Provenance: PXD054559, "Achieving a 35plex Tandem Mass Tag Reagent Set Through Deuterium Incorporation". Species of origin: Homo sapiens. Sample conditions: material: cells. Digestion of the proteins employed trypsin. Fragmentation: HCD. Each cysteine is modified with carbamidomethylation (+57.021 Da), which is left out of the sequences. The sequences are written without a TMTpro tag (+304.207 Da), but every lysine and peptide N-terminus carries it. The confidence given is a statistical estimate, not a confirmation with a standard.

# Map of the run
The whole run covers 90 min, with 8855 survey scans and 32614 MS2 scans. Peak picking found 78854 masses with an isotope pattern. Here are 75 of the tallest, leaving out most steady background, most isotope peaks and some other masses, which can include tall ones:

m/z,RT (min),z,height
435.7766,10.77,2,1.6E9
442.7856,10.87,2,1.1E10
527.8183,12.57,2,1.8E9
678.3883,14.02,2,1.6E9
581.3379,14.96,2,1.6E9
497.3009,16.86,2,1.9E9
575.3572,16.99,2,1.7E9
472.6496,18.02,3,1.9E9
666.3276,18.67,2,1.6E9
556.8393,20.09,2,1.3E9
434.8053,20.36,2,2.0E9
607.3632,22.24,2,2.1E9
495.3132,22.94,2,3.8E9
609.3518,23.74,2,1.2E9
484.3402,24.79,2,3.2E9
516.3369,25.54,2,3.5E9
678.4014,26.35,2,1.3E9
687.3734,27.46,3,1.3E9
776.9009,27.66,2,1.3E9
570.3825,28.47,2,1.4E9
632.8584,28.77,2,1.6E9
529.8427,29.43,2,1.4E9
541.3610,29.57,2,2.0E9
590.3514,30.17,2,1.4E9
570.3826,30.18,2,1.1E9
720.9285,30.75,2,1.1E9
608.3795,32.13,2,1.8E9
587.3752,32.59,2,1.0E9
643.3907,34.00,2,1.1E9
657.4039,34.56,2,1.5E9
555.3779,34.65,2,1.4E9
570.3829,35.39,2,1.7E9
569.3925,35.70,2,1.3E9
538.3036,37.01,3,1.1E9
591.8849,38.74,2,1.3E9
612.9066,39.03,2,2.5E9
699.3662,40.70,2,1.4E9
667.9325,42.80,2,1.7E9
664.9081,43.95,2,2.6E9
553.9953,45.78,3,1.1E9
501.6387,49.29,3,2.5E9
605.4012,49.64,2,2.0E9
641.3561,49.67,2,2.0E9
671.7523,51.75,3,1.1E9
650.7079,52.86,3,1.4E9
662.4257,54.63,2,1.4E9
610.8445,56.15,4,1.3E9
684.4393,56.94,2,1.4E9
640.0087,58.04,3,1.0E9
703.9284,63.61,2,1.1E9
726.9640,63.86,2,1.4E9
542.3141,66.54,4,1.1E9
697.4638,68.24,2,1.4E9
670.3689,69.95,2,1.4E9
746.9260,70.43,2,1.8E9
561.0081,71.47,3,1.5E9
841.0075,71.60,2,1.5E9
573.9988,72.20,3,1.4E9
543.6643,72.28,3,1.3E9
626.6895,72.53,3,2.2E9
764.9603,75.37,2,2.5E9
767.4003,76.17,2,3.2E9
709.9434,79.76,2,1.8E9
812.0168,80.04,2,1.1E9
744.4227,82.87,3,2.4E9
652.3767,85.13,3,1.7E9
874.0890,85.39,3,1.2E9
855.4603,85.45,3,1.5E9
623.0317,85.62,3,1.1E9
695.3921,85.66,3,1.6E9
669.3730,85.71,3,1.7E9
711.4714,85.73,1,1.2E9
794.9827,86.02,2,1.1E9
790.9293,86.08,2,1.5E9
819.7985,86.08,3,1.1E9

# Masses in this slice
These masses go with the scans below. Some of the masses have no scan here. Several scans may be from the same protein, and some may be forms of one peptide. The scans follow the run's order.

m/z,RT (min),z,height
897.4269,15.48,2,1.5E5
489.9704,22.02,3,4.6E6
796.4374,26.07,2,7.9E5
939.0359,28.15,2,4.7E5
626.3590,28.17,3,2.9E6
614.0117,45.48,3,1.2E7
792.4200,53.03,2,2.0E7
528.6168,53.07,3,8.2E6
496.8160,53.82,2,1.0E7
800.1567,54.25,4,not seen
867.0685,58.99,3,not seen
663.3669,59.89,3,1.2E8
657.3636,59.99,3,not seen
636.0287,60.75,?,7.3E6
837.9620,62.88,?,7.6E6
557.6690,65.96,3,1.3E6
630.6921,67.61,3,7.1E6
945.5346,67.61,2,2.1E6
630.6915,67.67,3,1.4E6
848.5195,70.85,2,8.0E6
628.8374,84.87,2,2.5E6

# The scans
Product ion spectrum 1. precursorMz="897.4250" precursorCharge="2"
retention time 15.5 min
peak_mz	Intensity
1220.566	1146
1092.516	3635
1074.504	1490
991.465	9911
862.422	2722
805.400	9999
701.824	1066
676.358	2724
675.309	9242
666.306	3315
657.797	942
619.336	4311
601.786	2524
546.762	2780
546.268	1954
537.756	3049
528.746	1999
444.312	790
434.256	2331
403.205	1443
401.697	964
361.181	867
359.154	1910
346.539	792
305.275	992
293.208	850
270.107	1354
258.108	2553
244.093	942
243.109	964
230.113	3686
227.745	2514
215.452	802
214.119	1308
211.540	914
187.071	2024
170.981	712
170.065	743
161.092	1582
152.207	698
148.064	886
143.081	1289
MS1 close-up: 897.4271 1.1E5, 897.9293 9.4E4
Fragment ions:
  143.081 y(2)-H2O
  161.092 y(2)
  187.071 int GE
  214.119 y(3)-H2O
  230.113 int TQ
  243.109 int GQG
  244.093 int GEG
  258.108 int QE
  359.154 int ETQ
  434.256 b(1)
  619.336 b(3)
  676.358 b(4)
  805.400 b(5)
  862.422 b(6)
  991.465 b(7)
  1074.504 b(8)-H2O
  1092.516 b(8)
  1220.566 b(9)
Best candidate: EGQGEGETQEAAAAAA
Reliability: confident
Alternative assignments: -

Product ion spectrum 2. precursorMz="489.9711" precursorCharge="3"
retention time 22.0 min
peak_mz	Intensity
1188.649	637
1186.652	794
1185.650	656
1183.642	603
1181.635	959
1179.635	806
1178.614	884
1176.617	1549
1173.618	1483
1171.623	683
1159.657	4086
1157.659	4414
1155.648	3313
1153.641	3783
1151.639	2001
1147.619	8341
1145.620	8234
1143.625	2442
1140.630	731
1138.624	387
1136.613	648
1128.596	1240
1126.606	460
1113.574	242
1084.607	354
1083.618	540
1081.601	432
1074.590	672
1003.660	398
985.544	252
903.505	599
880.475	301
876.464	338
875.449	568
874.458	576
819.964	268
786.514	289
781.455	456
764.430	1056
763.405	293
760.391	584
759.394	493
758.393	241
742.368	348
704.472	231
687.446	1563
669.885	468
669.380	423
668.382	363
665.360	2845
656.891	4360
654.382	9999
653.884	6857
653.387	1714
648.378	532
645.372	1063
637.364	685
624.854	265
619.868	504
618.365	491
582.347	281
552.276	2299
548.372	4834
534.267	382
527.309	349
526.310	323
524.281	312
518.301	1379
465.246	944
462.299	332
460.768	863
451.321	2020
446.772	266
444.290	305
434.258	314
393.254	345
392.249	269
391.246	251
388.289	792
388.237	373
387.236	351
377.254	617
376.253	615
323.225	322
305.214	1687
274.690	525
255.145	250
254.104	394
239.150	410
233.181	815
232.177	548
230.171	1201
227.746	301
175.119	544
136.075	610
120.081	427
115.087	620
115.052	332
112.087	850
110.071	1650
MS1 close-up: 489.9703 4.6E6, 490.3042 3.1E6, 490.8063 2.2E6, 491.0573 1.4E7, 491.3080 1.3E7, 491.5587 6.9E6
Fragment ions:
  112.087 R-NH3 immonium
  274.690 y(2) 2+
  305.214 whole tag
  451.321 y(1)
  460.768 b(5) 2+
  465.246 b(1)
  524.281 a(2)
  534.267 b(2)-H2O
  548.372 y(2)
  552.276 b(2)
  637.364 a(3)
  665.360 b(3)
  687.446 y(3)-NH3
  704.472 y(3)
  764.430 b(4)
  786.514 y(4)-NH3
  903.505 b(5)-NH3
  1003.660 y(6)
Best candidate: CSLVRPK
Reliability: confident
Alternative assignments: -

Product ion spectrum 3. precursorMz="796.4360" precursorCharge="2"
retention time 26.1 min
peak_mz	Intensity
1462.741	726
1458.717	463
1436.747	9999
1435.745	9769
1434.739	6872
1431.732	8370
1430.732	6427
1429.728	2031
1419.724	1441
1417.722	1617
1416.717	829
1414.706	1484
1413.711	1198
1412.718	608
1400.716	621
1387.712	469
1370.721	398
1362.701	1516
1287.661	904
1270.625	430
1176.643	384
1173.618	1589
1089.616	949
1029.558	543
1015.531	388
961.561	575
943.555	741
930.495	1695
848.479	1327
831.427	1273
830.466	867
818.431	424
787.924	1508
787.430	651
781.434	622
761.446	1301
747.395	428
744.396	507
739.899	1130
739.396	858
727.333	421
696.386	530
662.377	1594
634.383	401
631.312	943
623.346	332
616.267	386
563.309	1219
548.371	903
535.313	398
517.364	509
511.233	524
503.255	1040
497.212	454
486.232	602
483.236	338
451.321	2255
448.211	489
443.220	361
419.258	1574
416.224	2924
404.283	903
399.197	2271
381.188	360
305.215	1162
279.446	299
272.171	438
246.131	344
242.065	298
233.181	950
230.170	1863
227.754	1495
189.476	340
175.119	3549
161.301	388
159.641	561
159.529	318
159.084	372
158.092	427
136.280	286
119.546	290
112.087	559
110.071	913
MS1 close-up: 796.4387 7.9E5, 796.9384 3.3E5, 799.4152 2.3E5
Fragment ions:
  112.087 R-NH3 immonium
  158.092 y(1)-NH3
  175.119 y(1)
  305.215 whole tag
  399.197 y(4)-NH3
  416.224 y(4)
  419.258 b(1)
  486.232 y(5)-NH3
  503.255 y(5)
  535.313 a(3)
  563.309 b(3)
  631.312 y(6)
  634.383 a(4)
  662.377 b(4)
  744.396 y(7)
  761.446 b(5)
  787.430 precursor-H2O 2+
  787.924 precursor-NH3 2+
  830.466 b(6)-H2O
  831.427 y(8)
  848.479 b(6)
  930.495 y(9)
  943.555 b(7)-H2O
  961.561 b(7)
  1029.558 y(10)
  1089.616 b(8)
  1173.618 y(12)
  1176.643 b(9)
  1400.716 b(12)-NH3
Best candidate: NGSVVSLQSPGSR
Reliability: confident
Alternative assignments: -

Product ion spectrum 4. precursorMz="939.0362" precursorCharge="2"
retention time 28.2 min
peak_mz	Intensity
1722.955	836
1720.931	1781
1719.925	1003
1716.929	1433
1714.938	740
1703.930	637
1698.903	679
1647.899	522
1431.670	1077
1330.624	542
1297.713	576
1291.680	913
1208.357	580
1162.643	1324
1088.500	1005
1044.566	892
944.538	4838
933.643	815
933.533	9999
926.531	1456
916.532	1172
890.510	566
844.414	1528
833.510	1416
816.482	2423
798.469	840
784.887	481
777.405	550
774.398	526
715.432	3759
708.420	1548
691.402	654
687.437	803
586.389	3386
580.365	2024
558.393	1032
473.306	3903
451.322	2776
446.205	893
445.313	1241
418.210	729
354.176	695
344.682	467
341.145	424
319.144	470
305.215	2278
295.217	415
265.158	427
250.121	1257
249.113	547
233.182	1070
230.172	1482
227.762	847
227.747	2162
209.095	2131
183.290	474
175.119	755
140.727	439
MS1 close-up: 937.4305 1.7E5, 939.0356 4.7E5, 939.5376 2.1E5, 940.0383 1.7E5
Fragment ions:
  305.215 whole tag
  354.176 int QPQ
  445.313 a(2)
  451.322 y(1)
  473.306 b(2)
  558.393 a(3)
  580.365 y(2)
  586.389 b(3)
  687.437 a(4)
  691.402 y(3)-NH3
  708.420 y(3)
  715.432 b(4)
  798.469 b(5)-H2O
  816.482 b(5)
  926.531 b(6)-H2O
  933.533 y(5)
  944.538 b(6)
  1044.566 y(6)-NH3
  1162.643 y(7)
  1291.680 y(8)
  1297.713 b(9)
Best candidate: PALETQPQQEK
Reliability: confident
Alternative assignments: -

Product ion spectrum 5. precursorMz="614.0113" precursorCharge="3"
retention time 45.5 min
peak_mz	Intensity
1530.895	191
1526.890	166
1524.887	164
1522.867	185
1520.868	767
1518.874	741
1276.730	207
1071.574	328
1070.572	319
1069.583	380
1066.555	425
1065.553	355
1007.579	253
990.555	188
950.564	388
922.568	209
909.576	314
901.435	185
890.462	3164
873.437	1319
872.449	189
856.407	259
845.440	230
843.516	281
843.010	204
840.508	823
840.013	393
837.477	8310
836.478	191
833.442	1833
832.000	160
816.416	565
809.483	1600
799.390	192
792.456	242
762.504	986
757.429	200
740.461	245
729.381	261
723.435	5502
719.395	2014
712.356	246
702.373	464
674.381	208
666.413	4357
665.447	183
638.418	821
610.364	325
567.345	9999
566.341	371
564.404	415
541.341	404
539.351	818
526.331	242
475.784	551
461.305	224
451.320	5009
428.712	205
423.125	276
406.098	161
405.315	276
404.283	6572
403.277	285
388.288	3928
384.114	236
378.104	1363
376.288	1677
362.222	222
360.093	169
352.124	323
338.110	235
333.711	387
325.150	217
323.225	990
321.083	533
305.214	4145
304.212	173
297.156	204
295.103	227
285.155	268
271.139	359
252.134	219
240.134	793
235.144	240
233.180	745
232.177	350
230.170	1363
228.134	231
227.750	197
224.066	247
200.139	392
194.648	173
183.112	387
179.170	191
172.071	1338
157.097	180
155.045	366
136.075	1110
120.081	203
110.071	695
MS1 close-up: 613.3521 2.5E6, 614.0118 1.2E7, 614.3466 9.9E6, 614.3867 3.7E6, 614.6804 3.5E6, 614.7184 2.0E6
Fragment ions:
  136.075 Y immonium
  155.045 int N[Ammonia-loss]G
  157.097 int VG
  172.071 int GN
  200.139 int NL-CO
  228.134 int NL
  271.139 int VGN
  285.155 int GNL
  305.214 whole tag
  376.288 a(1)
  404.283 b(1)
  451.320 y(1)
  539.351 a(2)
  567.345 b(2)
  638.418 a(3)
  666.413 b(3)
  702.373 y(4)-NH3
  719.395 y(4)
  723.435 b(4)
  809.483 a(5)
  816.416 y(5)-NH3
  833.442 y(5)
  837.477 b(5)
  873.437 y(6)-NH3
  890.462 y(6)
  922.568 a(6)
  950.564 b(6)
  990.555 b(7)-NH3
  1007.579 b(7)
Best candidate: VYVGNLGNN[Ammonia-loss]GNK
Reliability: tentative
Alternative assignments: VYVGNLGNNGN[Ammonia-loss]K (doubtful)
These differ only in where the modification sits.

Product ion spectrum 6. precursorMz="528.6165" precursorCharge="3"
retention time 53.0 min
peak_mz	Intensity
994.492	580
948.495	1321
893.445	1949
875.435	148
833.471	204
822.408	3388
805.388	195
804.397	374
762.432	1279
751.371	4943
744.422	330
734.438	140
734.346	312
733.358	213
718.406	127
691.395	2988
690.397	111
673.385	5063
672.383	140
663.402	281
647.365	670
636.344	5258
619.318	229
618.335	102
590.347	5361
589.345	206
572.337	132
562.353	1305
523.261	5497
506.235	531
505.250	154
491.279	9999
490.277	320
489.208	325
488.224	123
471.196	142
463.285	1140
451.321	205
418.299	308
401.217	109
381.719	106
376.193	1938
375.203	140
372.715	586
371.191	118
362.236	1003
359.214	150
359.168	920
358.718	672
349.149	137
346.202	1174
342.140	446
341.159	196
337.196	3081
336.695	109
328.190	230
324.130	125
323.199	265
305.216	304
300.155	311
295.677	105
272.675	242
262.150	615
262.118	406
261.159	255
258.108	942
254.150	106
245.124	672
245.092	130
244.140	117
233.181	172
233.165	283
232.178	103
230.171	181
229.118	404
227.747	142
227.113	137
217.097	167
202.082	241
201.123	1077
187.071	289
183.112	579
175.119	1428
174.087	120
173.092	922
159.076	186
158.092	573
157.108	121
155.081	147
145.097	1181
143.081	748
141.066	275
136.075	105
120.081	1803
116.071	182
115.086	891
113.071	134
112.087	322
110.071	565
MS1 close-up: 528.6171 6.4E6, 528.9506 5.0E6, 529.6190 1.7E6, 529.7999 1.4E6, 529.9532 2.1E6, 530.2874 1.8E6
Fragment ions:
  112.087 R-NH3 immonium
  115.086 int AA-CO
  120.081 F immonium
  143.081 int AA
  145.097 int TA-CO
  155.081 int TA-H2O
  157.108 y(1)-H2O
  158.092 y(1)-NH3
  159.076 int AD-CO
  173.092 int TA
  174.087 int NS-CO
  175.119 y(1)
  183.112 int VT-H2O
  187.071 int AD
  201.123 int VT
  202.082 int NS
  229.118 int EV
  233.165 int LF-CO
  244.140 y(2)-H2O
  245.124 y(2)-NH3
  258.108 int AAD
  261.159 int LF
  262.118 int FN
  262.150 y(2)
  300.155 int ADL
  305.216 whole tag
  349.149 int FNS
  359.168 y(3)-NH3
  362.236 b(1)
  371.191 int AADL
  375.203 int LFN
  376.193 y(3)
  463.285 a(2)
  491.279 b(2)
  505.250 y(4)-H2O
  506.235 y(4)-NH3
  523.261 y(4)
  562.353 a(3)
  572.337 b(3)-H2O
  590.347 b(3)
  618.335 y(5)-H2O
  619.318 y(5)-NH3
  636.344 y(5)
  663.402 a(4)
  673.385 b(4)-H2O
  691.395 b(4)
  733.358 y(6)-H2O
  734.346 y(6)-NH3
  734.438 a(5)
  744.422 b(5)-H2O
  751.371 y(6)
  762.432 b(5)
  804.397 y(7)-H2O
  805.388 y(7)-NH3
  822.408 y(7)
  833.471 b(6)
  875.435 y(8)-H2O
  893.445 y(8)
  948.495 b(7)
  994.492 y(9)
Best candidate: GEVTAADLFNSR
Reliability: confident
Alternative assignments: -

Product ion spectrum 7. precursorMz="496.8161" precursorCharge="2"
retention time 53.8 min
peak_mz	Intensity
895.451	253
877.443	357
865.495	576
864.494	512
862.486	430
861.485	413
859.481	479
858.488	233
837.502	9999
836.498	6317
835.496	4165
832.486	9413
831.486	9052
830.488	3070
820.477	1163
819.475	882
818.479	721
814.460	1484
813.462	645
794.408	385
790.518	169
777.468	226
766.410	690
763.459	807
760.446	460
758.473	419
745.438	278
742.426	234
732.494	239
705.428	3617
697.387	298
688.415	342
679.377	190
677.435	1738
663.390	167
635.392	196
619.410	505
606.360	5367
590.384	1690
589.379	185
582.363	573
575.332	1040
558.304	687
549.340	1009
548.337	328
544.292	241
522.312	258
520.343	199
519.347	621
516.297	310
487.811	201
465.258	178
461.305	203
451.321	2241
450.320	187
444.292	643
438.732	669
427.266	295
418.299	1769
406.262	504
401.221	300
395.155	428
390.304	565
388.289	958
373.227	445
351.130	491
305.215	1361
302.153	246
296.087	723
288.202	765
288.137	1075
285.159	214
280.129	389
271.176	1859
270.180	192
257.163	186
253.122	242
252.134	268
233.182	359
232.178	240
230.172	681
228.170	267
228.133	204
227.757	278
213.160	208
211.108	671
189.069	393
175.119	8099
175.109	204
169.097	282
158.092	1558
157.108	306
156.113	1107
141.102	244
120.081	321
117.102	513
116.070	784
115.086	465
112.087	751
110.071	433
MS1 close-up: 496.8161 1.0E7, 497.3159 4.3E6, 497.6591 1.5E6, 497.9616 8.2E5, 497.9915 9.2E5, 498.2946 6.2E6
Fragment ions: none made
Best candidate: no reliable match

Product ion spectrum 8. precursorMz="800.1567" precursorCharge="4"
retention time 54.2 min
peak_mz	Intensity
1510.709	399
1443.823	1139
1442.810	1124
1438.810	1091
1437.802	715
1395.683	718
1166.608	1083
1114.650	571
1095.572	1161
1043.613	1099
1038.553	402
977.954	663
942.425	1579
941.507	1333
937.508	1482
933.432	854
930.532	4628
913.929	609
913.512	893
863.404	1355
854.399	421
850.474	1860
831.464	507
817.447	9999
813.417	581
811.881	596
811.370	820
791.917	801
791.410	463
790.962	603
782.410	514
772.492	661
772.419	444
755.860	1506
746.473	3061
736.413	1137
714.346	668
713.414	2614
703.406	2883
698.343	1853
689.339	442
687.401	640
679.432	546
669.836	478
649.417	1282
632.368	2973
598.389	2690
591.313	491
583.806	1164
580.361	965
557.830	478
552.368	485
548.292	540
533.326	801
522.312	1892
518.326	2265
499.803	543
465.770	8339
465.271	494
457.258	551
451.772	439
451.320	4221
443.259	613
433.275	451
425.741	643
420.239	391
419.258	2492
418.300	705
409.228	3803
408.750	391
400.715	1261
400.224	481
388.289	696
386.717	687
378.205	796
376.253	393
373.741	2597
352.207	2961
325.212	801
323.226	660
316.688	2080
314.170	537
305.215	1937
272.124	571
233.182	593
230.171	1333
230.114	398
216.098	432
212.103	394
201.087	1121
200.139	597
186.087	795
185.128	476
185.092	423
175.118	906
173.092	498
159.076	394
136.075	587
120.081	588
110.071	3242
Fragment ions:
  110.071 H immonium
  120.081 F immonium
  159.076 int GT
  173.092 int AE-CO
  185.128 int LA
  186.087 int NA
  201.087 int AE
  212.103 int AGT-H2O
  216.098 int SQ
  230.114 int AGT
  272.124 int AEA
  305.215 whole tag
  314.170 int LAE
  419.258 b(1)
  425.741 y(4) 2+
  451.320 y(1)
  518.326 b(2)
  548.292 y(7) 2+
  583.806 y(8) 2+
  598.389 y(2)
  632.368 b(3)
  669.836 y(10) 2+
  689.339 y(11)-H2O 2+
  698.343 y(11) 2+
  703.406 b(4)
  713.414 y(3)
  755.860 y(12) 2+
  811.370 y(13)-NH3 2+
  817.447 b(5)
  850.474 y(4)
  854.399 y(14)-H2O 2+
  863.404 y(14) 2+
  913.512 b(6)-NH3
  913.929 y(15) 2+
  930.532 b(6)
  933.432 y(16)-H2O 2+
  937.508 y(5)
  977.954 y(17) 2+
  1038.553 y(6)
  1043.613 b(7)
  1095.572 y(7)
  1114.650 b(8)
  1166.608 y(8)
  1395.683 y(11)
  1510.709 y(12)
Best candidate: NVNANLLAEAGTSQDGGDAGTSHDFK
Reliability: confident
Alternative assignments: -

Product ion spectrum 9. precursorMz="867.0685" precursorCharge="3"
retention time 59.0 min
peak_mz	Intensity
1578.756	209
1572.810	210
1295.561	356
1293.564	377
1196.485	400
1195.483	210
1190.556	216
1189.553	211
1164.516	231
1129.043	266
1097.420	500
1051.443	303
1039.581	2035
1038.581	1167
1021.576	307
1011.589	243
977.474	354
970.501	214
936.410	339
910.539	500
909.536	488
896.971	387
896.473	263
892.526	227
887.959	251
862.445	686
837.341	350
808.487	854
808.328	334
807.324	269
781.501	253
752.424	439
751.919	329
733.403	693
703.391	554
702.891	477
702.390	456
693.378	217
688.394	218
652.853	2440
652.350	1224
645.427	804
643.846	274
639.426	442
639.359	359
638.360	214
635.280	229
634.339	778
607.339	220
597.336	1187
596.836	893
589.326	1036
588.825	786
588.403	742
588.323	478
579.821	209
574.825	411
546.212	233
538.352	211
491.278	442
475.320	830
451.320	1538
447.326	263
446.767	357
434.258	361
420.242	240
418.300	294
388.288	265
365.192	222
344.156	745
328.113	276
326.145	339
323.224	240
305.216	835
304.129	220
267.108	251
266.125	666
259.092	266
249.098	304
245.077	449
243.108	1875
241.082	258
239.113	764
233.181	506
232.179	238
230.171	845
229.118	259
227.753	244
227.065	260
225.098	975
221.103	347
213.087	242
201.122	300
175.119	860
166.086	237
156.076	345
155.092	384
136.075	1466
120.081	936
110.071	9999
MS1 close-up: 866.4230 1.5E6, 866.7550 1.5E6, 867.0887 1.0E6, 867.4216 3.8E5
Fragment ions:
  175.119 y(1)
  305.216 whole tag
  634.339 b(3)
  635.280 y(5)
  733.403 b(4)
  837.341 y(7)
  862.445 b(5)
  936.410 y(8)
  977.474 b(6)
  1051.443 y(9)
  1164.516 y(10)
  1189.553 b(8)-H2O
  1190.556 b(8)-H2O iso1
  1293.564 y(11)
Best candidate: AEEVEDETVELDVSDEEMAR
Reliability: fairly confident
Alternative assignments: -

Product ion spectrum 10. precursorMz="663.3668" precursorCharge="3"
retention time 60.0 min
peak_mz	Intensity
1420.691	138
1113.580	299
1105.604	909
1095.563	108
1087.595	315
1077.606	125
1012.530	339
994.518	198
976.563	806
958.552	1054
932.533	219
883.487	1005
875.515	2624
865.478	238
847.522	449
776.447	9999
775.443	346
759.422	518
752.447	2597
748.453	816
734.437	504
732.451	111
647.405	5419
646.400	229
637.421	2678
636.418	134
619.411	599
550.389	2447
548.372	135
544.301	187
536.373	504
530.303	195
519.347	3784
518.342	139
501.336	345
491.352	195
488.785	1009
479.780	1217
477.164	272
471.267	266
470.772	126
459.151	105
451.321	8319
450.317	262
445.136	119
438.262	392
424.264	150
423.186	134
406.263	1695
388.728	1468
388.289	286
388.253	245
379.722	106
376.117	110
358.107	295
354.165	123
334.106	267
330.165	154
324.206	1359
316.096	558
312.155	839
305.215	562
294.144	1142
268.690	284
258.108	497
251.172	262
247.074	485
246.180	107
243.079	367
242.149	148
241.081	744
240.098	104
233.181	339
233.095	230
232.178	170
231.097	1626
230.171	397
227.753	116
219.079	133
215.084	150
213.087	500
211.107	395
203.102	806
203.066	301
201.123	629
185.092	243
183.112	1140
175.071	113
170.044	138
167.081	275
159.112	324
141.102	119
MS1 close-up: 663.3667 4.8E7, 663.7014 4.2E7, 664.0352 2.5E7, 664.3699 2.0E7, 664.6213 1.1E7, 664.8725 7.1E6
Fragment ions:
  175.071 int DS-CO
  183.112 int VT-H2O
  201.123 int VT
  203.066 int DS
  203.102 int TE-CO
  213.087 int TE-H2O
  219.079 int MD-CO
  231.097 int TE
  240.098 int QE-H2O
  242.149 int LQ
  247.074 int MD
  258.108 int QE
  305.215 whole tag
  312.155 int EVT-H2O
  316.096 int MDS-H2O
  330.165 int EVT
  334.106 int MDS
  358.107 int EMD-H2O
  376.117 int EMD
  406.263 b(1)
  451.321 y(1)
  477.164 int TEMD
  491.352 a(2)
  501.336 b(2)-H2O
  519.347 b(2)
  550.389 y(2)
  619.411 a(3)
  637.421 y(3)
  647.405 b(3)
  734.437 y(4)-H2O
  748.453 a(4)
  752.447 y(4)
  759.422 b(4)-NH3
  776.447 b(4)
  847.522 a(5)
  865.478 y(5)-H2O
  875.515 b(5)
  883.487 y(5)
  958.552 b(6)-H2O
  976.563 b(6)
  994.518 y(6)-H2O
  1012.530 y(6)
  1077.606 a(7)
  1087.595 b(7)-H2O
  1095.563 y(7)-H2O
  1105.604 b(7)
  1113.580 y(7)
  1420.691 b(10)-H2O
Best candidate: TLQEVTEMDSVK
Reliability: confident
Alternative assignments: -

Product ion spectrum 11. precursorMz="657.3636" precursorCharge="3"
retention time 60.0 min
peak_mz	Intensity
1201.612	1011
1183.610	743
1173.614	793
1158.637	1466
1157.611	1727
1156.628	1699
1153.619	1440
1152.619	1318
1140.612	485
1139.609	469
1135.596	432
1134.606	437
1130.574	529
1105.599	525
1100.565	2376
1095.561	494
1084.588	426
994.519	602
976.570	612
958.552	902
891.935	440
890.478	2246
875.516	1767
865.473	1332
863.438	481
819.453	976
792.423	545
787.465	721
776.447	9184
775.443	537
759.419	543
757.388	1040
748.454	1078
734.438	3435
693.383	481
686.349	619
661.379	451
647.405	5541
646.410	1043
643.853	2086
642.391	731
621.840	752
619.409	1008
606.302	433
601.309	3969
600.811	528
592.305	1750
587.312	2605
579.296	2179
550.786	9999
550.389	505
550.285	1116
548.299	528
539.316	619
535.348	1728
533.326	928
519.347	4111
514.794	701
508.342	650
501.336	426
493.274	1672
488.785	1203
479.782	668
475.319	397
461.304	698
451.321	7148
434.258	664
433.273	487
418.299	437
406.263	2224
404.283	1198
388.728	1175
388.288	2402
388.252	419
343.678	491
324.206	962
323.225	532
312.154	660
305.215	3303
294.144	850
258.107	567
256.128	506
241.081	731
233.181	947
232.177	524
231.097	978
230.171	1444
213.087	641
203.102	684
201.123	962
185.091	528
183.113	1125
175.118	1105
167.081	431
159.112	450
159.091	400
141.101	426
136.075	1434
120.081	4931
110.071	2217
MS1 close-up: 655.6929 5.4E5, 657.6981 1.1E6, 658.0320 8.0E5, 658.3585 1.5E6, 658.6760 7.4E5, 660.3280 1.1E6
Against scan 10, this peptide measures about 18.01 Da lighter. Shared peaks include that scan's b(2), b(3), b(4), b(5), b(6), b(7), y(1) and y(2). Moved by the same mass: that scan's y(3) to 619.409, y(4) to 734.438, y(5) to 865.473, y(6) to 994.519, y(7) to 1095.561.
Fragment ions:
  305.215 whole tag
  406.263 b(1)
  451.321 y(1)
  501.336 b(2)-H2O
  519.347 b(2)
  550.389 y(2)
  619.409 y(3)
  647.405 b(3)
  734.438 y(4)
  748.454 a(4)
  759.419 b(4)-NH3
  776.447 b(4)
  865.473 y(5)
  875.516 b(5)
  958.552 b(6)-H2O
  976.570 b(6)
  994.519 y(6)
  1095.561 y(7)
  1105.599 b(7)
Best candidate: TLQEVTEMDS[Dehydrated]VK
Reliability: leaning
Alternative assignments: TLQEVTEMD[Dehydrated]SVK (doubtful)
These differ only in where the modification sits.

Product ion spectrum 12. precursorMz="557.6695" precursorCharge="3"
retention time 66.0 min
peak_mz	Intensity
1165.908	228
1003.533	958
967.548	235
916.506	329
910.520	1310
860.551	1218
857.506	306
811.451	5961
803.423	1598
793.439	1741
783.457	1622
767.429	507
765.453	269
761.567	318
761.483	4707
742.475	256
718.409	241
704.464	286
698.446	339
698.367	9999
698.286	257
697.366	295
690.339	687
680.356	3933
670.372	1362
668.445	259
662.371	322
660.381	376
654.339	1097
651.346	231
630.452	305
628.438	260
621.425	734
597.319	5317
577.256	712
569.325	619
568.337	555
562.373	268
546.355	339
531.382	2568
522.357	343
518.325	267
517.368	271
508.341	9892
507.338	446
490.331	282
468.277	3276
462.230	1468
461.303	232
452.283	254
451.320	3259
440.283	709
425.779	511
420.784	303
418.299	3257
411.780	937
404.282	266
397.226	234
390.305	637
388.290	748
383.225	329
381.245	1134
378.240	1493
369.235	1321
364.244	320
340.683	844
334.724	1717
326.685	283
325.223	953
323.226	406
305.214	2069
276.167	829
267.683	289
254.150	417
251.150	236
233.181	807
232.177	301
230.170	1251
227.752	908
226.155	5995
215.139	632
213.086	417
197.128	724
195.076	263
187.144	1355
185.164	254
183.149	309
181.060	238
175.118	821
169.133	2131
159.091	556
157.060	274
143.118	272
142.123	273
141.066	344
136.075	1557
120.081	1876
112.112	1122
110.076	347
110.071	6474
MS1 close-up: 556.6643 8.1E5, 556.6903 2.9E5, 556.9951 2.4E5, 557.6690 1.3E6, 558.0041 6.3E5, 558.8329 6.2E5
Fragment ions:
  136.075 Y immonium
  141.066 int GT[Dehydrated]
  169.133 int T[Dehydrated]I-CO
  187.144 int TL-CO
  197.128 int T[Dehydrated]I
  215.139 int TL
  254.150 int GT[Dehydrated]I
  305.214 whole tag
  381.245 y(5) 2+
  440.283 a(1)
  451.320 y(1)
  468.277 b(1)
  490.331 y(2)-H2O
  508.341 y(2)
  569.325 a(2)
  597.319 b(2)
  621.425 y(3)
  670.372 a(3)
  680.356 b(3)-H2O
  698.367 b(3)
  704.464 y(4)
  761.483 y(5)
  783.457 a(4)
  793.439 b(4)-H2O
  811.451 b(4)
  860.551 y(6)
  910.520 b(5)
  967.548 b(6)
Best candidate: YETLVGT[Dehydrated]IGK
Reliability: fairly confident
Alternative assignments: -

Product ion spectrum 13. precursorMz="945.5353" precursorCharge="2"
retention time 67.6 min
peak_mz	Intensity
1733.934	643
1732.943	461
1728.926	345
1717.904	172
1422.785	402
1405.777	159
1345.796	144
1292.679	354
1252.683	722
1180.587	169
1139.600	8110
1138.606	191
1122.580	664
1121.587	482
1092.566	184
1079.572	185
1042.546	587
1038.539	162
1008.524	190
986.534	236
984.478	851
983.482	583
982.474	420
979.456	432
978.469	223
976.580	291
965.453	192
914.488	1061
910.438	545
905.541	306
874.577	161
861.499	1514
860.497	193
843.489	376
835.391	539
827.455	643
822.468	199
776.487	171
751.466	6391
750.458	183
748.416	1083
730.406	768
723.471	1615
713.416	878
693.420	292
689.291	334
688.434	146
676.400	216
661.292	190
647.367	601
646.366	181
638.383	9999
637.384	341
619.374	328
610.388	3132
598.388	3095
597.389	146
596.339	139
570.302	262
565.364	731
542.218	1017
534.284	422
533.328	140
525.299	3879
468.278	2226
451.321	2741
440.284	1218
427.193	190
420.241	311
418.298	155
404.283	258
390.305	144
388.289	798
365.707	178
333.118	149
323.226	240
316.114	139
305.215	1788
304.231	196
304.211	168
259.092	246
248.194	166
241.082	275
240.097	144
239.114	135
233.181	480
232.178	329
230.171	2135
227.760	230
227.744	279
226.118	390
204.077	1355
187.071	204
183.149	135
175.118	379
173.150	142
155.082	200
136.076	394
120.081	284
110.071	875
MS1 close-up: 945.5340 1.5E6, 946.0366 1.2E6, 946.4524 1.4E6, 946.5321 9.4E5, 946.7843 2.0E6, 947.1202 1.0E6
Fragment ions:
  120.081 F immonium
  136.076 Y immonium
  155.082 int PG
  226.118 int PGA
  305.215 whole tag
  427.193 int PGASN
  440.284 a(1)
  451.321 y(1)
  468.278 b(1)
  525.299 b(2)
  542.218 int PGASND
  570.302 y(8) 2+
  598.388 y(2)
  610.388 a(3)
  638.383 b(3)
  713.416 y(3)
  723.471 a(4)
  751.466 b(4)
  827.455 y(4)
  905.541 b(6)
  914.488 y(5)
  976.580 b(7)
  1042.546 y(7)
  1121.587 y(8)-H2O
  1122.580 y(8)-NH3
  1139.600 y(8)
  1252.683 y(9)
  1292.679 b(10)
  1422.785 y(11)
Best candidate: YGLIPGASNDFK
Reliability: confident
Alternative assignments: -

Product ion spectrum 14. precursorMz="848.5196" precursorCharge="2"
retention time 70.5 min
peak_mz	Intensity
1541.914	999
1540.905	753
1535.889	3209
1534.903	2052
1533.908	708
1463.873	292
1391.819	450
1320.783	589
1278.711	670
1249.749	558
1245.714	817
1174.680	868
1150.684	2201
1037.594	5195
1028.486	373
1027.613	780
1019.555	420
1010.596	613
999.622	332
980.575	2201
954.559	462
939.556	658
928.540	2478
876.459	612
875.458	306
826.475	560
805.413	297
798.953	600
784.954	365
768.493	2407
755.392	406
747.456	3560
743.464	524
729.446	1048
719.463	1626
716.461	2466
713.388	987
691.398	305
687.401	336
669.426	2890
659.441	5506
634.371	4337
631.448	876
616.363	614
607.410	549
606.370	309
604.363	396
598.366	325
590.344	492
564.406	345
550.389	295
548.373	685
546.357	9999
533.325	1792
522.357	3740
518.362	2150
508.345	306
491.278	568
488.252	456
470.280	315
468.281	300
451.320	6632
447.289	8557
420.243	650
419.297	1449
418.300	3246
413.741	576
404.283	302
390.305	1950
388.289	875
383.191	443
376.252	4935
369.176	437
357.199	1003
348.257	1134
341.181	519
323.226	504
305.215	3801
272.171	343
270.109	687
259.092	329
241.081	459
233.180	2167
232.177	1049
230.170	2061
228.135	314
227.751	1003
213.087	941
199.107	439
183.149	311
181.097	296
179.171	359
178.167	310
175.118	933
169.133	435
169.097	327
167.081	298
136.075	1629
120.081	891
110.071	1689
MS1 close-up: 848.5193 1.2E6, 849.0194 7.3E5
Fragment ions:
  120.081 F immonium
  213.087 int PD
  270.109 int GPD
  305.215 whole tag
  348.257 a(1)
  369.176 int GPDV
  376.252 b(1)
  383.191 int IGPD
  419.297 a(2)
  447.289 b(2)
  451.320 y(1)
  518.362 a(3)
  522.357 y(2)
  546.357 b(3)
  631.448 a(4)
  659.441 b(4)
  669.426 y(3)
  716.461 b(5)
  768.493 y(4)
  928.540 b(7)
  980.575 y(6)
  999.622 a(8)
  1027.613 b(8)
  1037.594 y(7)
  1150.684 y(8)
  1174.680 b(9)
  1245.714 b(10)
  1249.749 y(9)
  1320.783 y(10)
Best candidate: AAVIGPDVFAK
Reliability: confident
Alternative assignments: -

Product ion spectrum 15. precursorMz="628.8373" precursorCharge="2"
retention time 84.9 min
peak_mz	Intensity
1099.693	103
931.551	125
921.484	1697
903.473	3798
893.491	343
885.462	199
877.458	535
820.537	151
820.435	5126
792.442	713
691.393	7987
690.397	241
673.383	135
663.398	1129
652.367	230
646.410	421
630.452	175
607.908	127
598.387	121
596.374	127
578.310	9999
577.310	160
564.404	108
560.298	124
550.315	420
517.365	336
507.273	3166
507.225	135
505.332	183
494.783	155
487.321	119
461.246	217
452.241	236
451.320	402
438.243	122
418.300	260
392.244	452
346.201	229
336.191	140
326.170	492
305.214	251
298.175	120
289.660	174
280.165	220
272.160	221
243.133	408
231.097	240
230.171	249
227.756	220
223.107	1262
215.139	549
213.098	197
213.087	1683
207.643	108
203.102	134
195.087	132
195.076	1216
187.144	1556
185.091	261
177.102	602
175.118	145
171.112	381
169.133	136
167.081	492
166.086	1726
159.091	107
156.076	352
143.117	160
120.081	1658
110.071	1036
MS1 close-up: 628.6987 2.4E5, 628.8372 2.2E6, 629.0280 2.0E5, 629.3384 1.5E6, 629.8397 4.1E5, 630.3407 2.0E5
Fragment ions:
  120.081 F immonium
  143.117 int LG-CO
  166.086 y(1)
  171.112 int LG
  187.144 int TL-CO
  203.102 int ET-CO
  213.087 int ET-H2O
  215.139 int TL
  223.107 y(2)
  231.097 int ET
  243.133 int LE
  272.160 int TLG
  305.214 whole tag
  336.191 y(3)
  392.244 b(1)
  507.273 b(2)
  550.315 a(3)
  560.298 b(3)-H2O
  578.310 b(3)
  663.398 a(4)
  673.383 b(4)-H2O
  691.393 b(4)
  792.442 a(5)
  820.435 b(5)
  893.491 a(6)
  903.473 b(6)-H2O
  921.484 b(6)
Best candidate: SDALETLGF
Reliability: confident
Alternative assignments: -

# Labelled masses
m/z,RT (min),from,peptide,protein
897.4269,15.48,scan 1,EGQGEGETQEAAAAAA,EPPK1
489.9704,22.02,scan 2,CSLVRPK,MCM3
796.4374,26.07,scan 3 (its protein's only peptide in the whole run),NGSVVSLQSPGSR,RFX7 (rests on one peptide)
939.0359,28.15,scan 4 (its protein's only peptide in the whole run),PALETQPQQEK,FAM169A (rests on one peptide)
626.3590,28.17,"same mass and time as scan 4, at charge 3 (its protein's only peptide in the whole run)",PALETQPQQEK,FAM169A (rests on one peptide)
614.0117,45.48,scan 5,VYVGNLGNN[Ammonia-loss]GNK (only a guess),"SRSF3, if the peptide is right"
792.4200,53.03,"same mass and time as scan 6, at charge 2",GEVTAADLFNSR,EPPK1
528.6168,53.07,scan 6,GEVTAADLFNSR,EPPK1
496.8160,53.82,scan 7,unlabelled,-
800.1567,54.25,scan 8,NVNANLLAEAGTSQDGGDAGTSHDFK,ZBTB10
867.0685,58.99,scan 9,AEEVEDETVELDVSDEEMAR,MPHOSPH6
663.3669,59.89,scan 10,TLQEVTEMDSVK,EPPK1
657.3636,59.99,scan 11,TLQEVTEMDS[Dehydrated]VK (site uncertain),EPPK1
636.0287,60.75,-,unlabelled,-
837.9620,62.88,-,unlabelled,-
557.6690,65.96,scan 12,YETLVGT[Dehydrated]IGK,MPHOSPH6
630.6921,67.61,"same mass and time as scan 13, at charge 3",YGLIPGASNDFK,ZBTB10
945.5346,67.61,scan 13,YGLIPGASNDFK,ZBTB10
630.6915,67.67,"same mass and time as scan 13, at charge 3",YGLIPGASNDFK,ZBTB10
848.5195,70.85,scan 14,AAVIGPDVFAK,EPPK1
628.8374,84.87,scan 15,SDALETLGF,HNRNPL

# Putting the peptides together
- Scans 1, 6, 10, 11 and 14: 4 peptides of Epiplakin (EPPK1, P58107). These scans cover residues 670-680, 1852-1863, 2614-2629 and 2742-2753 of its 5088 residues.
- Scans 8 and 13: 2 peptides of Zinc finger and BTB domain-containing protein 10 (ZBTB10, Q96DT7). These scans cover residues 635-660 and 685-696 of its 871 residues.
- Scans 9 and 12: 2 peptides of M-phase phosphoprotein 6 (MPHOSPH6, Q99547). These scans cover residues 97-116 and 118-127 of its 160 residues.